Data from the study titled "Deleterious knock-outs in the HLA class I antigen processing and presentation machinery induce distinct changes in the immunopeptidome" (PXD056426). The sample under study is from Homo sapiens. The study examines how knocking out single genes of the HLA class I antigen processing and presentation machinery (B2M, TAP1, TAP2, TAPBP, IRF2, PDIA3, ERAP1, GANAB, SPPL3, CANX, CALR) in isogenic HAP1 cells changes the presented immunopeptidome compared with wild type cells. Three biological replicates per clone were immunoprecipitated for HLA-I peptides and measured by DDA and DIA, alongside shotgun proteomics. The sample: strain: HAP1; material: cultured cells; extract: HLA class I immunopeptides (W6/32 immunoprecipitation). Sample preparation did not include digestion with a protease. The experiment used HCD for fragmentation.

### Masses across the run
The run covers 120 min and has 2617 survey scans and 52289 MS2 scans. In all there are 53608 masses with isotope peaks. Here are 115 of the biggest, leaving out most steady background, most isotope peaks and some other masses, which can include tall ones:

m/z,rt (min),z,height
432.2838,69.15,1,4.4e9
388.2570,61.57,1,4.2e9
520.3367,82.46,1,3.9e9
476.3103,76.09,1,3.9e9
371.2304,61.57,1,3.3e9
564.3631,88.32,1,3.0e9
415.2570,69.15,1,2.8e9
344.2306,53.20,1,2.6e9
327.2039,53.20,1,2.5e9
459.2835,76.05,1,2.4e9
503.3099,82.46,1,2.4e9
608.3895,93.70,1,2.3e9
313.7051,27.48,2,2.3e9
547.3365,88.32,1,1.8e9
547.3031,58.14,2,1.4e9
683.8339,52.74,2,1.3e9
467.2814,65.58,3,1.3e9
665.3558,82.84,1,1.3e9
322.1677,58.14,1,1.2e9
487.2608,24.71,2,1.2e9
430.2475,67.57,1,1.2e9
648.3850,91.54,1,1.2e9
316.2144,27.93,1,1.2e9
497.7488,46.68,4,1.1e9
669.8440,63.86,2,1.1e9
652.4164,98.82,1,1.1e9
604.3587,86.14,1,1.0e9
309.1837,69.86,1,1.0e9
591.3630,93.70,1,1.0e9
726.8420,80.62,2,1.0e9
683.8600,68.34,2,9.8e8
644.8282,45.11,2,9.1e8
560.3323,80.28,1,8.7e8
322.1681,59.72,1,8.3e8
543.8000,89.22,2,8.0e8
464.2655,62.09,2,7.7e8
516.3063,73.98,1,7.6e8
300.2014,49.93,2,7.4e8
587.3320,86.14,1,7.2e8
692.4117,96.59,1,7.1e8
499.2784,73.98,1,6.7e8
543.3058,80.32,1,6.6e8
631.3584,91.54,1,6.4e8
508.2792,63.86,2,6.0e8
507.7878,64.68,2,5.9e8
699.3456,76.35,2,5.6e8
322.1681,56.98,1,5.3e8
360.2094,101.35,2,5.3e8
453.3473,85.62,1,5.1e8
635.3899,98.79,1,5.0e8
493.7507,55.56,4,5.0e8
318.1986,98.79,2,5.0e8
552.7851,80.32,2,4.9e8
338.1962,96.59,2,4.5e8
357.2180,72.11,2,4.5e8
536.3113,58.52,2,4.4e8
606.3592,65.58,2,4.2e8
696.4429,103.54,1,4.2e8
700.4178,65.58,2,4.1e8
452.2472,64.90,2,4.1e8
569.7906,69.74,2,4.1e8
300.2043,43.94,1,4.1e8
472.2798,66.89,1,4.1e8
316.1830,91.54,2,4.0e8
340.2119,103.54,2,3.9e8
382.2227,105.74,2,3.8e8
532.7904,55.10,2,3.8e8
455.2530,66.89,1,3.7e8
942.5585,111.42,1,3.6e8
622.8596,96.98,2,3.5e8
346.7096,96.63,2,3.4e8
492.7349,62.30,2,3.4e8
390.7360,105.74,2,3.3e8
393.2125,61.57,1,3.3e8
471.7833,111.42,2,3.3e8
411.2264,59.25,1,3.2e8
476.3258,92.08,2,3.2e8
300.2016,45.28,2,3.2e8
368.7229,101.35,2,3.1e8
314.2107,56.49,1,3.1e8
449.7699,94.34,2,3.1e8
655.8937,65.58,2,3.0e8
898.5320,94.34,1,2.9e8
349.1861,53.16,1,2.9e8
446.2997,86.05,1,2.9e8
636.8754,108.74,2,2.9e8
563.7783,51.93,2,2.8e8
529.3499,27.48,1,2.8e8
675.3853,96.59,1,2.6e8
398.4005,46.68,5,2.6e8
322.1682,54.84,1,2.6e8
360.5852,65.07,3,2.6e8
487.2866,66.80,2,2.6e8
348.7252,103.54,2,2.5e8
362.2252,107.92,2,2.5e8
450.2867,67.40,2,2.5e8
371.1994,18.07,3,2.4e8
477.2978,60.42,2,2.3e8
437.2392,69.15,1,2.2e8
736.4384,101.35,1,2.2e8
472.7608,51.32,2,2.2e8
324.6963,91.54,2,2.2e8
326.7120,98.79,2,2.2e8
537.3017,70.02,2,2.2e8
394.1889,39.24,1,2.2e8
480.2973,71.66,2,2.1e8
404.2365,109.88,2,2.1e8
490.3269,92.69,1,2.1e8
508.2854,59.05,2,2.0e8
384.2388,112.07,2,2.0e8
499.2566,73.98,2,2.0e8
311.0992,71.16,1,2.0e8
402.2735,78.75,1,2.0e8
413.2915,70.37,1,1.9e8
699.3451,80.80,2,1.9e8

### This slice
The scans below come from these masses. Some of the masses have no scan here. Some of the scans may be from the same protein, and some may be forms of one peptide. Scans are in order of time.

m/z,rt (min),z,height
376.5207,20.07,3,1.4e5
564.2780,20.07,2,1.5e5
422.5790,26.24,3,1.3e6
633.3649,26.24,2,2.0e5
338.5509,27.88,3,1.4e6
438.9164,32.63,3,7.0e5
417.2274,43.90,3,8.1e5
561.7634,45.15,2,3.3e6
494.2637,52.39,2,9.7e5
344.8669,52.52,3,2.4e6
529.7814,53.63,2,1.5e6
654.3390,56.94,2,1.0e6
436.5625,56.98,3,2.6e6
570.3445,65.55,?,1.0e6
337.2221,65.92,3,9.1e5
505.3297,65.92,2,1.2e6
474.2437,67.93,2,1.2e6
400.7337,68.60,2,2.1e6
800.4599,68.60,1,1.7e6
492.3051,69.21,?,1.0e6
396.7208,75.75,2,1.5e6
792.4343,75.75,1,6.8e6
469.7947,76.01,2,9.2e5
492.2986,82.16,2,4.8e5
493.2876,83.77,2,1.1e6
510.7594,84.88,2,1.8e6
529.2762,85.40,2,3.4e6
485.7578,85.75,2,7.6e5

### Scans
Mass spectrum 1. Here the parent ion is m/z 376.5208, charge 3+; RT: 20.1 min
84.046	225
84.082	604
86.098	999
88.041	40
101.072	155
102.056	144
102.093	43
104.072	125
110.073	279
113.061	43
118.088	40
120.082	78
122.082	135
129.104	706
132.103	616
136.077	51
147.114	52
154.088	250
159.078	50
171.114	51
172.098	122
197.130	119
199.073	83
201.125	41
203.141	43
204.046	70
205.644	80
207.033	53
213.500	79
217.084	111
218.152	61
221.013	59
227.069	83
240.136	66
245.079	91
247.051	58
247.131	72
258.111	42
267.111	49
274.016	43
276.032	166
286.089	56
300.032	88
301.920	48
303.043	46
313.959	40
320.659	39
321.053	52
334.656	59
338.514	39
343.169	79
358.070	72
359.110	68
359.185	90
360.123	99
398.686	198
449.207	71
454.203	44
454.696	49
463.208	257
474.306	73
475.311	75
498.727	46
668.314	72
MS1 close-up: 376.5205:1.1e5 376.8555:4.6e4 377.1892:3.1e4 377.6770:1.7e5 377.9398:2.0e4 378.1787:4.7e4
Possible sequences:
- KEDASHQEAL | 0.90
Protein: Rho guanine nucleotide exchange factor 40 (ARHGEF40, Q8TER5)
Marked peaks:
86.098: imm. L/I
132.103: y1
84.082: imm. K-NH3
110.073: imm. H
463.208: b8 2+
84.046: imm. E-H2O
398.686: b7 2+
101.072: imm. Q
102.056: imm. E
240.136: b2-H2O
334.656: b6 2+
454.696: b8-NH3 2+
498.727: b9 2+
454.203: b8-H2O 2+
203.141: y2
88.041: imm. D

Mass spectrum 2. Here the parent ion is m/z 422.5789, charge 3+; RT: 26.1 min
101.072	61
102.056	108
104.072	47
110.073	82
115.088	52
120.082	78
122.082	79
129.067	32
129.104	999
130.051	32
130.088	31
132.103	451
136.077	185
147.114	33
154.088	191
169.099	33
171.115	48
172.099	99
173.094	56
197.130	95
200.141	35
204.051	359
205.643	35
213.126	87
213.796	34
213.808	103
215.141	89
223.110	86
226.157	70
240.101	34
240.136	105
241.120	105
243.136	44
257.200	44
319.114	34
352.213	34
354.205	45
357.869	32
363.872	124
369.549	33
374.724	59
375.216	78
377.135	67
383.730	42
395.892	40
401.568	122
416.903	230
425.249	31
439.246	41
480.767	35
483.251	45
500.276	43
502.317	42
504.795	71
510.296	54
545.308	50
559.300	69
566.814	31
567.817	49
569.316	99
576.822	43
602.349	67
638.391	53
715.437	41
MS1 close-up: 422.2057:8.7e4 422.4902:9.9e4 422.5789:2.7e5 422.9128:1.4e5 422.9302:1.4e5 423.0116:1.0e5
Possible sequences:
- KELEQKKSYL | 0.99
Protein: Prefoldin subunit 1 (PFDN1, O60925)
Marked peaks:
132.103: y1
416.903: p-NH3 3+
136.077: imm. Y
102.056: imm. E
241.120: b2-NH3
240.136: b2-H2O
569.316: y9 2+
375.216: y6-NH3 2+
504.795: y8 2+
559.300: b9-NH3 2+
101.072: imm. Q
374.724: y6-H2O 2+
510.296: y4
638.391: y5
567.817: b9 2+
483.251: b4-NH3
354.205: b3-NH3
500.276: b4
383.730: y6 2+
439.246: y7-H2O 2+

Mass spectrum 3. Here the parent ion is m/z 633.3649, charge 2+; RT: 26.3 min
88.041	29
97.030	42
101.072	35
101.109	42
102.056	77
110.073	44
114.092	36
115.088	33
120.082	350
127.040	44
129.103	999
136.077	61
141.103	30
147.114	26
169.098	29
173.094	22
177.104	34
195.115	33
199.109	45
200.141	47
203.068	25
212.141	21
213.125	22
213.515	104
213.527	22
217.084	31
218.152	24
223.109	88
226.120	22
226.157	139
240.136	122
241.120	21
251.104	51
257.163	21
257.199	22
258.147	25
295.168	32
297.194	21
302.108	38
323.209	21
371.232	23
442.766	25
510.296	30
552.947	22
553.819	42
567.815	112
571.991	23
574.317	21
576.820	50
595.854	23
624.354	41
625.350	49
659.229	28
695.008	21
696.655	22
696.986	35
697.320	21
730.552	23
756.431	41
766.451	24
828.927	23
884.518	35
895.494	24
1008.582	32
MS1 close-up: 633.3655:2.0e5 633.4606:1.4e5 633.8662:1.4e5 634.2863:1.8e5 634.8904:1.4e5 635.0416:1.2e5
Possible sequences:
- KELEQKKSYL | 0.99
Protein: Prefoldin subunit 1 (PFDN1, O60925)
Marked peaks:
240.136: b2-H2O
567.815: b9 2+
102.056: imm. E
136.077: imm. Y
101.109: a1
624.354: p-H2O 2+
756.431: b6
114.092: y1-H2O
101.072: imm. Q
884.518: b7
295.168: y2
1008.582: y8
510.296: y4
258.147: b2
442.766: b7 2+
895.494: y7
766.451: y6
371.232: b3
241.120: b2-NH3

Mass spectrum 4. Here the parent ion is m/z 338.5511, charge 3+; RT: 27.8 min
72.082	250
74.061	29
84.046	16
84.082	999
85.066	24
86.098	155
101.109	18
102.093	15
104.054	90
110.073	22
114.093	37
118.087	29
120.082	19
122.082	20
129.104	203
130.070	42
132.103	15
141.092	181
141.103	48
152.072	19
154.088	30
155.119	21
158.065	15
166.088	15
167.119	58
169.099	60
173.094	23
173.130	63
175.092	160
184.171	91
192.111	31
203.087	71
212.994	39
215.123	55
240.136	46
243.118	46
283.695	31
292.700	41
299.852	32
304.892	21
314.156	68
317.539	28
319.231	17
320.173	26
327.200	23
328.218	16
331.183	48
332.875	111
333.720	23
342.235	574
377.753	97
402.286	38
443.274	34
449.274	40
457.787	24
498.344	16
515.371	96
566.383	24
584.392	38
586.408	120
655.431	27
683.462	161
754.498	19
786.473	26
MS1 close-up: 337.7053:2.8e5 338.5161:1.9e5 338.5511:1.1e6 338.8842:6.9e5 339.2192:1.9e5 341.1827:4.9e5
Possible sequences:
- KMAPALRKV | 0.99
Protein: NADH dehydrogenase [ubiquinone] iron-sulfur protein 7, mitochondrial (NDUFS7, O75251)
Marked peaks:
84.082: imm. K-NH3
342.235: y6 2+
72.082: imm. V
683.462: y6
175.092: int(MA-CO)
86.098: imm. L/I
586.408: y5
332.875: p-NH3 3+
377.753: y7 2+
515.371: y4
104.054: imm. M
203.087: int(MA)
314.156: b3-NH3
169.099: int(AP)
141.103: int(AP-CO)
331.183: b3
240.136: int(APA)
243.118: b2-NH3
402.286: y3
443.274: y8 2+
118.087: y1
566.383: int(PALRK)
333.720: y6-NH3 2+
754.498: y7
101.109: a1
498.344: y4-NH3

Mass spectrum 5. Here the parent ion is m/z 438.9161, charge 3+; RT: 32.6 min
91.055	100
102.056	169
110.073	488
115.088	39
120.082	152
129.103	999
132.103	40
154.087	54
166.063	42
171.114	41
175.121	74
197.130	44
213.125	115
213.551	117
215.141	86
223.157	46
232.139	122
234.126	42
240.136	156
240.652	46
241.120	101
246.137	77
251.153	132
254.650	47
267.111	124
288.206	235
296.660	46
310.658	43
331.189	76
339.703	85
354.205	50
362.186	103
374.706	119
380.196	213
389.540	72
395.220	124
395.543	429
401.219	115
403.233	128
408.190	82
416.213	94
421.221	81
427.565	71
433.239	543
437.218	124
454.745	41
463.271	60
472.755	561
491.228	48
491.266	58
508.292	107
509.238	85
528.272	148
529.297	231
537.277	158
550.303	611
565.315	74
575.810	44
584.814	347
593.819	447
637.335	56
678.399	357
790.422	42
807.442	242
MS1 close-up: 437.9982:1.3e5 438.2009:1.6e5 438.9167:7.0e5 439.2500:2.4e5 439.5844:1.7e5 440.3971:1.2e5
Possible sequences:
- KELHEKFDRL | 0.99
Protein: Septin-6 (SEPTIN6, Q14141)
Marked peaks:
550.303: y4
472.755: y7 2+
433.239: p-NH3 3+
110.073: imm. H
593.819: y9 2+
678.399: y5
584.814: y9-H2O 2+
807.442: y6
288.206: y2
529.297: y8 2+
380.196: int(ELH)
102.056: imm. E
240.136: b2-H2O
120.082: imm. F
251.153: int(LH)
403.233: y3
395.220: y6-H2O 2+
267.111: int(HE)
374.706: b6-NH3 2+
508.292: b4
362.186: int(ELH-H2O)
241.120: b2-NH3
339.703: y5 2+
509.238: int(ELHE)
246.137: b4-NH3 2+
331.189: y5-NH3 2+
491.266: b4-NH3
637.335: b5
354.205: b3-NH3
254.650: b4 2+
223.157: int(LH-CO)
310.658: b5-NH3 2+
790.422: y6-NH3
132.103: y1

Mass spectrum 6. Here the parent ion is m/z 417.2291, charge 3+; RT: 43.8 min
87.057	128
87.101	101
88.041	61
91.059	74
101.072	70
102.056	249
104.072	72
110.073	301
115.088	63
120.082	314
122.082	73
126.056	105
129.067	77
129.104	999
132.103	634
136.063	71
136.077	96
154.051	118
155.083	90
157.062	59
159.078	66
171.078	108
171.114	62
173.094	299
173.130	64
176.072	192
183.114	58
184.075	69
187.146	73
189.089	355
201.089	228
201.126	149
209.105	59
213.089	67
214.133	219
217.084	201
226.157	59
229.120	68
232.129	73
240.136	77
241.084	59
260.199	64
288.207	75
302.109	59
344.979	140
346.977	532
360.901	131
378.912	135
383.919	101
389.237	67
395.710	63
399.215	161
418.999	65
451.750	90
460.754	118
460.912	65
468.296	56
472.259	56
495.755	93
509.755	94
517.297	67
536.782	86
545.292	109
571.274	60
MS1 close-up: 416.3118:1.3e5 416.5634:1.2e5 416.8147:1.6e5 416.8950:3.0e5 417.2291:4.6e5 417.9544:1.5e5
Possible sequences:
- SELSDLHAHKL | 0.99
Protein: Hemoglobin subunit alpha (HBA, P01966, Bos taurus) (or a close relative), a common contaminant
Marked peaks:
132.103: y1
189.089: a2
110.073: imm. H
102.056: imm. E
217.084: b2
460.754: y8 2+
451.750: y8-H2O 2+
517.297: y9 2+
260.199: y2
88.041: imm. D
468.296: y4

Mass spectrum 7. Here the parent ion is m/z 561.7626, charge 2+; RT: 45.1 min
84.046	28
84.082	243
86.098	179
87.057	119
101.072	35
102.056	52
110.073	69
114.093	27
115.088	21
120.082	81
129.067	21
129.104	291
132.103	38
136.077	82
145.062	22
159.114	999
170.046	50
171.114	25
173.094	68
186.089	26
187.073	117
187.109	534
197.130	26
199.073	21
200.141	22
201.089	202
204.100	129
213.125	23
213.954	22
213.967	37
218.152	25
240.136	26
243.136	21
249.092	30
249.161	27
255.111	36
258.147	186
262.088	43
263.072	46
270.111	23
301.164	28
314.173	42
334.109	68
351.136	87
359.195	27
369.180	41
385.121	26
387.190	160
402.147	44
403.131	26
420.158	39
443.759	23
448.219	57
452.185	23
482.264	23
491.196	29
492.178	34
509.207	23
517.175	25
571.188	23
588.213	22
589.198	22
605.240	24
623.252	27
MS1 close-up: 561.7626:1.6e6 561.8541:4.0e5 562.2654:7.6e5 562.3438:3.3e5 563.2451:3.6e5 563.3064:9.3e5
Possible sequences:
- SVAEINGTM[+15.9949]NA | 0.99
Protein: Septin-6 (SEPTIN6, Q14141)
Marked peaks:
159.114: a2
187.109: b2
201.089: int(AE)
258.147: b3
86.098: imm. L/I
387.190: b4
204.100: y2
87.057: imm. N
187.073: y2-NH3
351.136: y3
173.094: int(AE-CO)
334.109: y3-NH3
102.056: imm. E
262.088: int(M[+15.9949]N)
314.173: int(AEI)
369.180: b4-H2O
420.158: int(NGTM[+15.9949])
492.178: y5-NH3
249.092: int(TM[+15.9949])
491.196: y5-H2O
84.046: imm. E-H2O
359.195: a4
623.252: y6
186.089: y2-H2O
240.136: b3-H2O
171.114: int(VA)
605.240: y6-H2O
452.185: y4
482.264: b5-H2O
509.207: y5
243.136: int(EI)

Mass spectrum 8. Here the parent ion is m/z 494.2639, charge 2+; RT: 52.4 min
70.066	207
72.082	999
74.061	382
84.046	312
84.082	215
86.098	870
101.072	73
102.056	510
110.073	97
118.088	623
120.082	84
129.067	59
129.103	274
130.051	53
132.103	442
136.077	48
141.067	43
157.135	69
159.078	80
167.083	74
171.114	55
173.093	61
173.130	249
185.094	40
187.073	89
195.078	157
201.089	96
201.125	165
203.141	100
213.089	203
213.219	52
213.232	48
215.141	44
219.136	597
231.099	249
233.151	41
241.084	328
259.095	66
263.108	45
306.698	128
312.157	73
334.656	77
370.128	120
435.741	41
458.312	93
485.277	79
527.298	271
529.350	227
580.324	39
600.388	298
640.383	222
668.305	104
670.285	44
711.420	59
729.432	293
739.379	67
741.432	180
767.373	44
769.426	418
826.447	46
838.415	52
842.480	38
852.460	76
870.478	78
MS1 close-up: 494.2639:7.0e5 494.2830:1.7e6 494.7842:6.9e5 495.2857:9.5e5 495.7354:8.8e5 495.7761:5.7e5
Possible sequences:
- EEEAARVAL | 0.99
Protein: Large ribosomal subunit protein mL44 (MRPL44, Q9H9J2)
Marked peaks:
72.082: imm. V
86.098: imm. L/I
102.056: a1
132.103: y1
241.084: b2-H2O
84.046: imm. E-H2O
600.388: y6
729.432: y7
231.099: a2
529.350: y5
370.128: b3-H2O
668.305: b6-H2O
203.141: y2
201.089: int(EA)
458.312: y4
334.656: b6-H2O 2+
259.095: b2
173.093: int(EA-CO)
711.420: y7-H2O
171.114: int(VA)
838.415: b8-H2O
767.373: b7-H2O

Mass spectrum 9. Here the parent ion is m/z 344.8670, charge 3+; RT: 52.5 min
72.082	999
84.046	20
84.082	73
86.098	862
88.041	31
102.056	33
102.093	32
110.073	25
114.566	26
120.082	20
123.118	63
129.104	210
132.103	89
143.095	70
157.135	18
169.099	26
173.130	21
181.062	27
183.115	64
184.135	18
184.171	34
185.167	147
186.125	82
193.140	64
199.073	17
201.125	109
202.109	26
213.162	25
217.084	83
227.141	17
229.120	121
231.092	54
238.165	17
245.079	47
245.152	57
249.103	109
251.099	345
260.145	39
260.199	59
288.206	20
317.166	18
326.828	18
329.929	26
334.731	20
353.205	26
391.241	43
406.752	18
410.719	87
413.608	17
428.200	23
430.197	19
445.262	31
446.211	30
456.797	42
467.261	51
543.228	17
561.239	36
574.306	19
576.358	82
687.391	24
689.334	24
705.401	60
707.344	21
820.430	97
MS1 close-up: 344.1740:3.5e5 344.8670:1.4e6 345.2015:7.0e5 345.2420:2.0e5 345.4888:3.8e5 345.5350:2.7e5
Possible sequences:
- VLDEGKMKL | 0.99
Protein: Small ribosomal subunit protein uS4 (RPS9, P46781)
Marked peaks:
72.082: imm. V
86.098: imm. L/I
185.167: a2
229.120: int(LD)
201.125: int(LD-CO)
820.430: y7
132.103: y1
410.719: y7 2+
217.084: int(DE-CO)
576.358: y5
186.125: int(GK)
84.082: imm. K-NH3
705.401: y6
260.199: y2
467.261: y8 2+
245.079: int(DE)
391.241: y3
260.145: int(KM)
102.056: imm. E
88.041: imm. D
445.262: int(GKMK)
446.211: int(EGKM)
353.205: y6 2+
213.162: b2
687.391: y6-H2O
84.046: imm. E-H2O
430.197: int(DEGK)
317.166: int(GKM)

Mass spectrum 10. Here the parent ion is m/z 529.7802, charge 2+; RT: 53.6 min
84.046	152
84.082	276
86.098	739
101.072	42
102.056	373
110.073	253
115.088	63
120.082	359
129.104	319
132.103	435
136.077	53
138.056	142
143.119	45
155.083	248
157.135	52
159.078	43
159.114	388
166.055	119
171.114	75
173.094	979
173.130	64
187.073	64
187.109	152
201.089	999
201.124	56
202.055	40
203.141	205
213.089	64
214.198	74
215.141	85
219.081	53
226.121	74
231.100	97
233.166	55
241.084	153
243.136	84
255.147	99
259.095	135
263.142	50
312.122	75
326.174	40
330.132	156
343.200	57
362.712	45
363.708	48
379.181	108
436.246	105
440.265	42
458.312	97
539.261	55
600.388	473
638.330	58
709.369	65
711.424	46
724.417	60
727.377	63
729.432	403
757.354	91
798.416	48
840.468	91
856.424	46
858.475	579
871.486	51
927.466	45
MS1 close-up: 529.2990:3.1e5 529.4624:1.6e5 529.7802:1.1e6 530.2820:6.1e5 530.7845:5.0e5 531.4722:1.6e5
Compared with scan 8, the neutral mass is about 71.03 Da heavier. Shared peaks include scan 8's y1, y2, y4, y6 and y7. Shifted by that mass: that scan's b2 to 330.132 (b3 here).
Possible sequences:
- AEEEAARVAL | 0.90
Protein: Large ribosomal subunit protein mL44 (MRPL44, Q9H9J2)
Marked peaks:
201.089: b2
173.094: a2
86.098: imm. L/I
858.475: y8
600.388: y6
132.103: y1
729.432: y7
102.056: imm. E
203.141: y2
330.132: b3
241.084: int(EE-H2O)
84.046: imm. E-H2O
259.095: int(EE)
379.181: b7 2+
231.100: int(EE-CO)
458.312: y4
840.468: y8-H2O
757.354: b7
171.114: int(VA)
312.122: b3-H2O
856.424: b8
711.424: y7-H2O
143.119: int(VA-CO)
927.466: b9

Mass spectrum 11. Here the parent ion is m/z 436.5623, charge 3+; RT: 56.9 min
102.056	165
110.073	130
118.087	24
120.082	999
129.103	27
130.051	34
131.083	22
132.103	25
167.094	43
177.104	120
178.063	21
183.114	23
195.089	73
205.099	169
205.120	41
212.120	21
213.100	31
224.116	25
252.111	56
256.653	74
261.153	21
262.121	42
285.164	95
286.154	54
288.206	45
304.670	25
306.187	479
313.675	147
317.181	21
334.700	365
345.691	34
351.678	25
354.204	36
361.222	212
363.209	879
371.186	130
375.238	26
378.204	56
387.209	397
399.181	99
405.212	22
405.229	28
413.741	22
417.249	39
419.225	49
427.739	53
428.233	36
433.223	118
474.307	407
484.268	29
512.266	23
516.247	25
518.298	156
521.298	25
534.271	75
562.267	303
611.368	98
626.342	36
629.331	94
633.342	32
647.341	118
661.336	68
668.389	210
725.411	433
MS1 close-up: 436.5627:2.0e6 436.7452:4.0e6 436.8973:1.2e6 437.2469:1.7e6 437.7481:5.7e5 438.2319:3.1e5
Possible sequences:
- REFEVETERL | 0.99
Protein: Colorectal mutant cancer protein (MCC, P23508)
Marked peaks:
120.082: imm. F
562.267: b4
102.056: imm. E
518.298: y4
647.341: y5
433.223: b3
629.331: y5-H2O
534.271: a4
661.336: b5
286.154: b2
288.206: y2
417.249: y3
633.342: a5
405.229: a3
516.247: int(ETER)
132.103: y1

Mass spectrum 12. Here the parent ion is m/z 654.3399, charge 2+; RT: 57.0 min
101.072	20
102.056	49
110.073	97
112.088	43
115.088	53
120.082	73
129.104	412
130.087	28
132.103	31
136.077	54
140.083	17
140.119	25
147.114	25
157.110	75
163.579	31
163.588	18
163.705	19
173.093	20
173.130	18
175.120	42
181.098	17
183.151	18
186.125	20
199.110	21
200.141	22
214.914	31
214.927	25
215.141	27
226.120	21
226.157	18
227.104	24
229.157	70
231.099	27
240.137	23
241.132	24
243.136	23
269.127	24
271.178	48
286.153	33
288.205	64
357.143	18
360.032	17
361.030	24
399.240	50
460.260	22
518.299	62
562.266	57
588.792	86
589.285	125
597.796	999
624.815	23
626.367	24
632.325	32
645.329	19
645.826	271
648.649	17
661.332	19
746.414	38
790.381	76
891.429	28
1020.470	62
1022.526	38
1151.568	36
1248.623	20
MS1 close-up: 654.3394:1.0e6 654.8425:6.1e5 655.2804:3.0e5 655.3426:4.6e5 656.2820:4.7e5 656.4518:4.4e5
Same neutral mass as scan 11, at another charge and at about the same time. Shared peaks include scan 11's b2, b4, b5, y1, y2 and y4.
Possible sequences:
- REFEVETERL | 0.99
Protein: Colorectal mutant cancer protein (MCC, P23508)
Marked peaks:
645.826: p-NH3 2+
589.285: b9 2+ isotope
588.792: b9 2+
790.381: b6
120.082: imm. F
288.205: y2
518.299: y4
1020.470: b8
562.266: b4
399.240: y3-H2O
102.056: imm. E
271.178: y2-NH3
112.088: imm. R-NH3
1022.526: y8
746.414: y6
1151.568: y9
286.153: b2
132.103: y1
891.429: b7
269.127: b2-NH3
645.329: p-H2O 2+
661.332: b5

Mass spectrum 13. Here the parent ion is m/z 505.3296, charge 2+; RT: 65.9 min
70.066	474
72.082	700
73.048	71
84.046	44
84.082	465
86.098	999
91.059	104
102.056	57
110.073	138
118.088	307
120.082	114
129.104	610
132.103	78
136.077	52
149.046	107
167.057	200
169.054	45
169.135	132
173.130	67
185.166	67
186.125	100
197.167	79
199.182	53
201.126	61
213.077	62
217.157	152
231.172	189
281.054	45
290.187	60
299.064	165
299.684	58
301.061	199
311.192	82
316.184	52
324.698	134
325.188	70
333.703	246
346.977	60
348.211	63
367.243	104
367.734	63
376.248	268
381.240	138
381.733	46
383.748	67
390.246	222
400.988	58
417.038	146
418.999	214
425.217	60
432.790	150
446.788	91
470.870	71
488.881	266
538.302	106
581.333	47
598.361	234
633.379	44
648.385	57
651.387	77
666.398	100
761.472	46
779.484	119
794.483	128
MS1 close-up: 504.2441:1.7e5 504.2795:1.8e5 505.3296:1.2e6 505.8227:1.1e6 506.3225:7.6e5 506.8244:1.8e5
Possible sequences:
- KLLSHSLLV | 0.99
Protein: Hemoglobin subunit alpha (HBA, P01966, Bos taurus) (or a close relative), a common contaminant
Marked peaks:
86.098: imm. L/I
72.082: imm. V
84.082: imm. K-NH3
118.088: y1
333.703: b6 2+
390.246: b7 2+
231.172: y2
110.073: imm. H
381.240: b7-H2O 2+
324.698: b6-H2O 2+
779.484: b7
666.398: b6
446.788: b8 2+
325.188: b6-NH3 2+
290.187: b5 2+
425.217: int(LSHS)
648.385: b6-H2O
381.733: b7-NH3 2+
761.472: b7-H2O

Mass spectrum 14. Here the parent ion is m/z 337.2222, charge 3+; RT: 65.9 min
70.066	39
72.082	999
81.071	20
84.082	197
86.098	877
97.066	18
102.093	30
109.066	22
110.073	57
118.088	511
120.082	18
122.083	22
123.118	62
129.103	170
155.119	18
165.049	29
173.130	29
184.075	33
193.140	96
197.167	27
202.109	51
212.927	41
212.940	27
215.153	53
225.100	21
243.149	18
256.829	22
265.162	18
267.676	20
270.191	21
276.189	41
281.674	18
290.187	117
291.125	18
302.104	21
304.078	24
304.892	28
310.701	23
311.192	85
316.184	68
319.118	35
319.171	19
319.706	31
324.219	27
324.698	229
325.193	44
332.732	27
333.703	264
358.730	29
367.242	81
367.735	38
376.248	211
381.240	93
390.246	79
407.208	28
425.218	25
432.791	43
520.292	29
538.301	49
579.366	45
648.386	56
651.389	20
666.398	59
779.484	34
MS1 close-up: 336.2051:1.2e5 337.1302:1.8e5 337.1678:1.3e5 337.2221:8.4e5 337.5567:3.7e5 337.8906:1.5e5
Same neutral mass as scan 13, at another charge and at about the same time. The peaks in common include scan 13's b5 2+, b6, b6 2+, b7, b7 2+ and y1.
Possible sequences:
- KLLSHSLLV | 0.98
Protein: Hemoglobin subunit alpha (HBA, P01966, Bos taurus) (or a close relative), a common contaminant
Marked peaks:
72.082: imm. V
86.098: imm. L/I
118.088: y1
333.703: b6 2+
324.698: b6-H2O 2+
84.082: imm. K-NH3
290.187: b5 2+
381.240: b7-H2O 2+
390.246: b7 2+
666.398: b6
110.073: imm. H
648.386: b6-H2O
579.366: b5
325.193: b6-NH3 2+
779.484: b7
425.218: int(LSHS)
256.829: y7 3+
225.100: int(SH)
281.674: b5-NH3 2+

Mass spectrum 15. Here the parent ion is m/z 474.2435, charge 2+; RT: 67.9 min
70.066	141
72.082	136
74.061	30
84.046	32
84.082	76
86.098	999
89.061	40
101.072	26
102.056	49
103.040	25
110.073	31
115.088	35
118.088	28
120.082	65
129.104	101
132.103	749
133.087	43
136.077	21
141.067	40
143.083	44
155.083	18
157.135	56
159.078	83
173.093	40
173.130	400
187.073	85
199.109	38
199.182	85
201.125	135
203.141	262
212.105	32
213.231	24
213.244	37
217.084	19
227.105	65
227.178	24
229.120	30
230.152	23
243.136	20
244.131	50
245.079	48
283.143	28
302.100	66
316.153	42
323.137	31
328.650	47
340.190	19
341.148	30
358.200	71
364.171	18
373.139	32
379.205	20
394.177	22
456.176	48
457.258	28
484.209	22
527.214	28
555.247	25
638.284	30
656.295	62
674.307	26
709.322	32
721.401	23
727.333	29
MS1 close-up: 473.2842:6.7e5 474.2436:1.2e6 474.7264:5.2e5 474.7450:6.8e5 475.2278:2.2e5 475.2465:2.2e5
Possible sequences:
- SLDEGATAAL | 0.99
Protein: Proline-rich protein 12 (PRR12, Q9ULL5)
Marked peaks:
86.098: imm. L/I
132.103: y1
173.130: a2
203.141: y2
201.125: b2
187.073: int(EG)
159.078: int(EG-CO)
302.100: int(DEG)
656.295: b7-H2O
244.131: int(ATA)
102.056: imm. E
245.079: int(DE)
143.083: int(AA)
316.153: b3
173.093: int(AT)
115.088: int(AA-CO)
84.046: imm. E-H2O
373.139: int(DEGA)
74.061: imm. T
229.120: int(LD)
727.333: b8-H2O
674.307: b7
555.247: b6-H2O
484.209: b5-H2O
217.084: int(DE-CO)
155.083: int(AT-H2O)

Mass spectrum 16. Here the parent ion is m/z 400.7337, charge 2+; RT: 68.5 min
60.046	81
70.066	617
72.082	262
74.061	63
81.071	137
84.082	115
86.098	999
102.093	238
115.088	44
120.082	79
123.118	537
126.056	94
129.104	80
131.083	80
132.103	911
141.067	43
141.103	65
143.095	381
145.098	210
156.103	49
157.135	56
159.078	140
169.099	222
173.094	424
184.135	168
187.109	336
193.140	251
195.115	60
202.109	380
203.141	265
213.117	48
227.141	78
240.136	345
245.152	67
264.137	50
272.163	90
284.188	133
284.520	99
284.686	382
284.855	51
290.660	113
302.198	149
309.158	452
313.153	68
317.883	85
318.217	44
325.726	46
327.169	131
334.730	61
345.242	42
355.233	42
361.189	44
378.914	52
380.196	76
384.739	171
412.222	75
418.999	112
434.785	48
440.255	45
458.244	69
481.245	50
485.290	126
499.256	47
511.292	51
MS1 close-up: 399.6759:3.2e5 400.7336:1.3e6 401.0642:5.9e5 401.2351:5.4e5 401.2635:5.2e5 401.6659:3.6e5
Possible sequences:
- TAVPAASAL | 0.60
- ASPLAASAI | 0.30
- PAALSASAL | 0.10
Protein: Armadillo-like helical domain-containing protein 4 (ARMH4, Q86TY3), if the peptide is right
Marked peaks for the first candidate:
86.098: imm. L/I
132.103: y1
70.066: imm. P
173.094: b2
240.136: int(PAA)
203.141: y2
72.082: imm. V
145.098: a2
327.169: int(PAAS)
272.163: b3
60.046: imm. S
74.061: a1
511.292: b6
440.255: b5

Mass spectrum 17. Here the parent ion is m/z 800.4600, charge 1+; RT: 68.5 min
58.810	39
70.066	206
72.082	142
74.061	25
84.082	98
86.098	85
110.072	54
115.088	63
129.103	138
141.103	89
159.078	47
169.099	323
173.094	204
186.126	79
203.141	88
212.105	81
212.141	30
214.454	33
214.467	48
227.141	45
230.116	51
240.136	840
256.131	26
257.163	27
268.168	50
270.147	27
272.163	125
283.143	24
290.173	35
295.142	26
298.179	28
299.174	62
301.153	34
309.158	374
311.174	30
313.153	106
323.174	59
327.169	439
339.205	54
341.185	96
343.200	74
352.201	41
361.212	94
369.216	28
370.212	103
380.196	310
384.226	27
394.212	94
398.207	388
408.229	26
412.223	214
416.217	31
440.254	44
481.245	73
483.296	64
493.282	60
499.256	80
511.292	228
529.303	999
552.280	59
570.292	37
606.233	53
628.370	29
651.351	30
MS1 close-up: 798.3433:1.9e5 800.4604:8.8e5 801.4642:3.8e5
Possible sequences:
- TAVPAASAL | 0.99
Protein: Armadillo-like helical domain-containing protein 4 (ARMH4, Q86TY3)
Marked peaks:
529.303: y6
240.136: int(PAA)
327.169: int(PAAS)
398.207: int(PAASA)
511.292: b6
70.066: imm. P
173.094: b2
72.082: imm. V
272.163: b3
361.212: y4
203.141: y2
86.098: imm. L/I
212.105: int(AAS-H2O)
343.200: y4-H2O
483.296: a6
493.282: b6-H2O
339.205: int(AVPA)
230.116: int(AAS)
268.168: int(AVP)
440.254: b5
290.173: y3
301.153: int(AASA)
651.351: b8-H2O
628.370: y7
369.216: b4
74.061: a1

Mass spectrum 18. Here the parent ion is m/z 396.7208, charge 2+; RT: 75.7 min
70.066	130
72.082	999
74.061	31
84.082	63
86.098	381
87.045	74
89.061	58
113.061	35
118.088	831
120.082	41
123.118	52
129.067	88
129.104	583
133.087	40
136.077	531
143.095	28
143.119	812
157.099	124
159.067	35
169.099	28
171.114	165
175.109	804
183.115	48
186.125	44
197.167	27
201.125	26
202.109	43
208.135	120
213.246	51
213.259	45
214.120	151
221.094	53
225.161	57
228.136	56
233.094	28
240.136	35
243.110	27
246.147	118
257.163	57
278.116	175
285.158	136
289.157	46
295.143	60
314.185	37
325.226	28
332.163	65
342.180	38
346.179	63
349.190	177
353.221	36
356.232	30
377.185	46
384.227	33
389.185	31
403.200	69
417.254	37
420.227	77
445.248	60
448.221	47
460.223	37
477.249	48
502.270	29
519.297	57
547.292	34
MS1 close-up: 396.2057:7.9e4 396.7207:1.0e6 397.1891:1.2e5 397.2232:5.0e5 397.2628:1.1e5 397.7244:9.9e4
Possible sequences:
- GLYGGVAGV | 0.99
Protein: LanC-like protein 3 (LANCL3, Q6ZV70)
Marked peaks:
72.082: imm. V
118.088: y1
143.119: a2
175.109: y2
136.077: imm. Y
86.098: imm. L/I
278.116: int(YGG)
171.114: b2
214.120: int(GGV)
285.158: int(GGVA)
157.099: y2-H2O
246.147: y3
129.067: int(AG)
420.227: a5
519.297: a6
228.136: y3-H2O
221.094: int(YG)
448.221: b5
377.185: int(YGGV)
547.292: b6

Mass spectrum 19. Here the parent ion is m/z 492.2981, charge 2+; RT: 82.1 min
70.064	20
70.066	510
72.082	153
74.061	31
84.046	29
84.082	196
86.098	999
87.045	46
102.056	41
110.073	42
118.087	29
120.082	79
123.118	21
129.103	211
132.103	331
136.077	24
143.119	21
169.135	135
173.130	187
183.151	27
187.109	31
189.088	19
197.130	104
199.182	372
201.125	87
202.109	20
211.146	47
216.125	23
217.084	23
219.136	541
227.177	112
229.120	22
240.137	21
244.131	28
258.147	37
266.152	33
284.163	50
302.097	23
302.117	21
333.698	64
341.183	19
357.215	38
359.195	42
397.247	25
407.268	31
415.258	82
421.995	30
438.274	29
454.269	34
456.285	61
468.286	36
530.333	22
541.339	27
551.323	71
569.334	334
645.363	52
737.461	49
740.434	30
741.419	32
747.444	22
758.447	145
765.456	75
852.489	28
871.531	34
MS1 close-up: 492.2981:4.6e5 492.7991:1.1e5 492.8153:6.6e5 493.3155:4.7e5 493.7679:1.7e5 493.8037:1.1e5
Possible sequences:
- KETPLPVSL | 0.99
Protein: Protein TASOR 2 (TASOR2, Q5VWN6)
Marked peaks:
86.098: imm. L/I
219.136: y2
569.334: b5
132.103: y1
84.082: imm. K-NH3
72.082: imm. V
169.135: int(PV-CO)
197.130: int(PV)
201.125: y2-H2O
415.258: y4
765.456: b7
551.323: b5-H2O
333.698: b6 2+
284.163: int(PVS)
737.461: a7
211.146: int(PL)
359.195: b3
102.056: imm. E
258.147: b2
266.152: int(PVS-H2O)
407.268: int(PLPV)
187.109: int(VS)
74.061: imm. T
84.046: imm. E-H2O
852.489: b8
183.151: int(PL-CO)
541.339: a5
397.247: y4-H2O
747.444: b7-H2O
240.137: b2-H2O
70.064: imm. P
341.183: b3-H2O

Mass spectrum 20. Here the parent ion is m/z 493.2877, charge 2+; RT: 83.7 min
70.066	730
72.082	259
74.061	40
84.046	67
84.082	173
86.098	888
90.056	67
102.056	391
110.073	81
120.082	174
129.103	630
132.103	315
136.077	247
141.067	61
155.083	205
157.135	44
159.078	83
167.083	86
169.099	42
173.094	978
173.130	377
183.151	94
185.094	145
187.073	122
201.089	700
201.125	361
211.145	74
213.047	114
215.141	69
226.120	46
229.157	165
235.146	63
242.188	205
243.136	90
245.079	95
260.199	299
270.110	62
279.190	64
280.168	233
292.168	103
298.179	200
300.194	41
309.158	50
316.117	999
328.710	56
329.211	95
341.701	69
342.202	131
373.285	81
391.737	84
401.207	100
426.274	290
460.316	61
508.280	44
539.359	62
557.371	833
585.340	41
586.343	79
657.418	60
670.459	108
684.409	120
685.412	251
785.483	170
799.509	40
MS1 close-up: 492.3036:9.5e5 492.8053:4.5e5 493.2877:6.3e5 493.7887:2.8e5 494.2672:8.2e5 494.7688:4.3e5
Possible sequences:
- AEDIPSLKL | 0.99
Protein: Proline-rich protein 12 (PRR12, Q9ULL5)
Marked peaks:
316.117: b3
173.094: a2
86.098: imm. L/I
557.371: y5
70.066: imm. P
201.089: b2
102.056: imm. E
173.130: int(SL-CO)
201.125: int(SL)
132.103: y1
260.199: y2
426.274: int(PSLK)
280.168: int(IPS-H2O)
242.188: y2-H2O
298.179: int(IPS)
84.082: imm. K-NH3
785.483: y7
185.094: int(PS)
670.459: y6
245.079: int(ED)
183.151: int(IP-CO)
167.083: int(PS-H2O)
373.285: y3
211.145: int(IP)
84.046: imm. E-H2O
279.190: y5 2+
539.359: y5-H2O
460.316: y4

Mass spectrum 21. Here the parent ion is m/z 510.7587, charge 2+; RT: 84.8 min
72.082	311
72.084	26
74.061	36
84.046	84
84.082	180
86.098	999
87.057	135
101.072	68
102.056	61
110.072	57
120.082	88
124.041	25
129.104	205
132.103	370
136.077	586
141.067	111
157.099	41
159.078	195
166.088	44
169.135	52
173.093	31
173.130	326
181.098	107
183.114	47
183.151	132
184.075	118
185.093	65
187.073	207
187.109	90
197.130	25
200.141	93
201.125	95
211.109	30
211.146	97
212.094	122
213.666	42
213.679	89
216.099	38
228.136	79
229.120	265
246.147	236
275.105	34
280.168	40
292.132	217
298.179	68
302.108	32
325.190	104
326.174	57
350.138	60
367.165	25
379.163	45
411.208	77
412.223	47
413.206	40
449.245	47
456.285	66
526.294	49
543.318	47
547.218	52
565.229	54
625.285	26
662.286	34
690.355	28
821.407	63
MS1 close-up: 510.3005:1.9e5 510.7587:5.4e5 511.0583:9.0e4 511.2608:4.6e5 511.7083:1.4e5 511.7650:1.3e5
Possible sequences:
- GEYQSPINL | 0.99
Protein: Carbonic anhydrase-related protein (CA8, P35219)
Marked peaks:
86.098: imm. L/I
136.077: imm. Y
132.103: y1
229.120: y2-NH3
246.147: y2
292.132: int(YQ)
187.073: b2
159.078: a2
87.057: imm. N
183.151: int(PI-CO)
325.190: int(PIN)
211.146: int(PI)
84.046: imm. E-H2O
228.136: y2-H2O
101.072: imm. Q
298.179: int(SPI)
456.285: y4
185.093: int(SP)
102.056: imm. E
350.138: b3
565.229: b5
547.218: b5-H2O
526.294: y5-NH3
412.223: int(SPIN)
543.318: y5
379.163: int(YQS)
157.099: int(SP-CO)
280.168: int(SPI-H2O)
216.099: int(QS)
662.286: b6

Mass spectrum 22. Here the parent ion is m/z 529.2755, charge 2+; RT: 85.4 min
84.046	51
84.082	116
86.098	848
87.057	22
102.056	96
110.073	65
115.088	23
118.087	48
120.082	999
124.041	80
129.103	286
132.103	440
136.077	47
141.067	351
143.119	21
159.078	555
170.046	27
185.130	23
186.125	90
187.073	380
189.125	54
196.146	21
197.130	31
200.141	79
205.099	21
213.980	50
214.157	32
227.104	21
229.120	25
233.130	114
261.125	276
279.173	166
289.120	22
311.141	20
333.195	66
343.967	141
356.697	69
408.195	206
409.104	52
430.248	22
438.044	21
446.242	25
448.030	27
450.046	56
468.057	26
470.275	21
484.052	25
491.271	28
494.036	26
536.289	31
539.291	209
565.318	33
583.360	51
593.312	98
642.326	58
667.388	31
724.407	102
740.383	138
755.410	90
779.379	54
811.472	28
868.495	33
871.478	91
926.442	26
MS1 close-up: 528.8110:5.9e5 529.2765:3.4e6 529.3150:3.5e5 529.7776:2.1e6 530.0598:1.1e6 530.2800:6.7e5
Possible sequences:
- GEFGKPYFI | 0.99
Protein: Uracil-DNA glycosylase (UNG, P13051)
Marked peaks:
120.082: imm. F
86.098: imm. L/I
159.078: a2
132.103: y1
187.073: b2
261.125: int(PY)
539.291: y4
408.195: int(PYF)
279.173: y2
84.082: imm. K-NH3
233.130: int(PY-CO)
724.407: y6
102.056: imm. E
871.478: y7
186.125: int(GK)
333.195: int(FGK)
779.379: b7
84.046: imm. E-H2O
136.077: imm. Y
536.289: int(KPYF)
667.388: y5
926.442: b8
446.242: int(GKPY)
430.248: int(FGKP)
205.099: int(FG)
311.141: int(YF)

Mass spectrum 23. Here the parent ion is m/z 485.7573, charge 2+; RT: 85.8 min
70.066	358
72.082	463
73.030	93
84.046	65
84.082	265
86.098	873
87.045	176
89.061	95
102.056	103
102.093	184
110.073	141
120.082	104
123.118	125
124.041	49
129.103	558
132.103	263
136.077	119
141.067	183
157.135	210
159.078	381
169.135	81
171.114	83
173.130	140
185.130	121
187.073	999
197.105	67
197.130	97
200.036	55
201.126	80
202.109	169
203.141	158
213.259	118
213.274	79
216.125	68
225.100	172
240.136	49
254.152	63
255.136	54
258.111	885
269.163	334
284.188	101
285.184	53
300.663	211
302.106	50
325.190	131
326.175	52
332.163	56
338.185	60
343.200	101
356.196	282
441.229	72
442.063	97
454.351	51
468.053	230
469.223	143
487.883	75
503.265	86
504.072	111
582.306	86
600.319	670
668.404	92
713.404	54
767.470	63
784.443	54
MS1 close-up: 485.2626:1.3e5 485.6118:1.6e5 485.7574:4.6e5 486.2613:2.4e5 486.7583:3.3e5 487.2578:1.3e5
Possible sequences:
- GEALPFSHL | 0.99
Protein: Ferroptosis suppressor protein 1 (AIFM2, Q9BRQ8)
Marked peaks:
187.073: b2
258.111: b3
86.098: imm. L/I
600.319: y5
159.078: a2
70.066: imm. P
269.163: y2
356.196: y3
132.103: y1
300.663: y5 2+
157.135: int(AL-CO)
225.100: int(SH)
469.223: int(PFSH)
110.073: imm. H
185.130: int(AL)
120.082: imm. F
102.056: imm. E
503.265: y4
582.306: y5-H2O
197.105: int(SH-CO)
84.046: imm. E-H2O
338.185: y3-H2O
332.163: int(PFS)
784.443: y7
713.404: y6

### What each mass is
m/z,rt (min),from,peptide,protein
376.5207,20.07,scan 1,KEDASHQEAL,ARHGEF40
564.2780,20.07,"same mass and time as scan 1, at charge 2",KEDASHQEAL,ARHGEF40
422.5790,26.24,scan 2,KELEQKKSYL,PFDN1
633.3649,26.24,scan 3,KELEQKKSYL,PFDN1
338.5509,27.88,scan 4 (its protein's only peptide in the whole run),KMAPALRKV,NDUFS7 (rests on one peptide)
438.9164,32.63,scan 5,KELHEKFDRL,SEPTIN6
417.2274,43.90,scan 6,SELSDLHAHKL,"HBA of Bos taurus (or a close relative), a contaminant"
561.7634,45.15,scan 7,SVAEINGTM[+15.9949]NA,SEPTIN6
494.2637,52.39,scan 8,EEEAARVAL,MRPL44
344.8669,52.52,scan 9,VLDEGKMKL,RPS9
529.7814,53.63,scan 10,AEEEAARVAL,MRPL44
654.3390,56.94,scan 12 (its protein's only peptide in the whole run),REFEVETERL,MCC (rests on one peptide)
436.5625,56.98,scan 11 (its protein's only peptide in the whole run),REFEVETERL,MCC (rests on one peptide)
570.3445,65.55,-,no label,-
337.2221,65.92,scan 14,KLLSHSLLV,"HBA of Bos taurus (or a close relative), a contaminant"
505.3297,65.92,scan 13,KLLSHSLLV,"HBA of Bos taurus (or a close relative), a contaminant"
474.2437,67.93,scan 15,SLDEGATAAL,PRR12
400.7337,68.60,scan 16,TAVPAASAL (uncertain),"ARMH4, if the peptide is right"
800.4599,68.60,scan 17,TAVPAASAL,ARMH4
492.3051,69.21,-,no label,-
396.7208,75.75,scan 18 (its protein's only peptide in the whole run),GLYGGVAGV,LANCL3 (rests on one peptide)
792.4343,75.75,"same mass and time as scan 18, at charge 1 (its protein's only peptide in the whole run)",GLYGGVAGV,LANCL3 (rests on one peptide)
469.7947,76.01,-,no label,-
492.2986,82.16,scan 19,KETPLPVSL,TASOR2
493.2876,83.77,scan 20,AEDIPSLKL,PRR12
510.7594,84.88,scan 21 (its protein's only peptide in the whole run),GEYQSPINL,CA8 (rests on one peptide)
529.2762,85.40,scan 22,GEFGKPYFI,UNG
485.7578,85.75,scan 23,GEALPFSHL,AIFM2

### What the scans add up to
- Scans 5 and 7: 2 peptides of Septin-6 (SEPTIN6, Q14141). These scans cover residues 221-231 and 362-371 of its 434 residues.
- Scans 6, 13 and 14: 2 peptides of Hemoglobin subunit alpha (HBA, P01966, Bos taurus), a common contaminant. These scans cover residues 82-92 and 100-108 of its 142 residues.
- Scans 8 and 10: 2 peptides of Large ribosomal subunit protein mL44 (MRPL44, Q9H9J2). These scans cover residues 292-301 of its 332 residues.
- Scans 15 and 20: 2 peptides of Proline-rich protein 12 (PRR12, Q9ULL5). These scans cover residues 709-718 and 1584-1592 of its 2036 residues.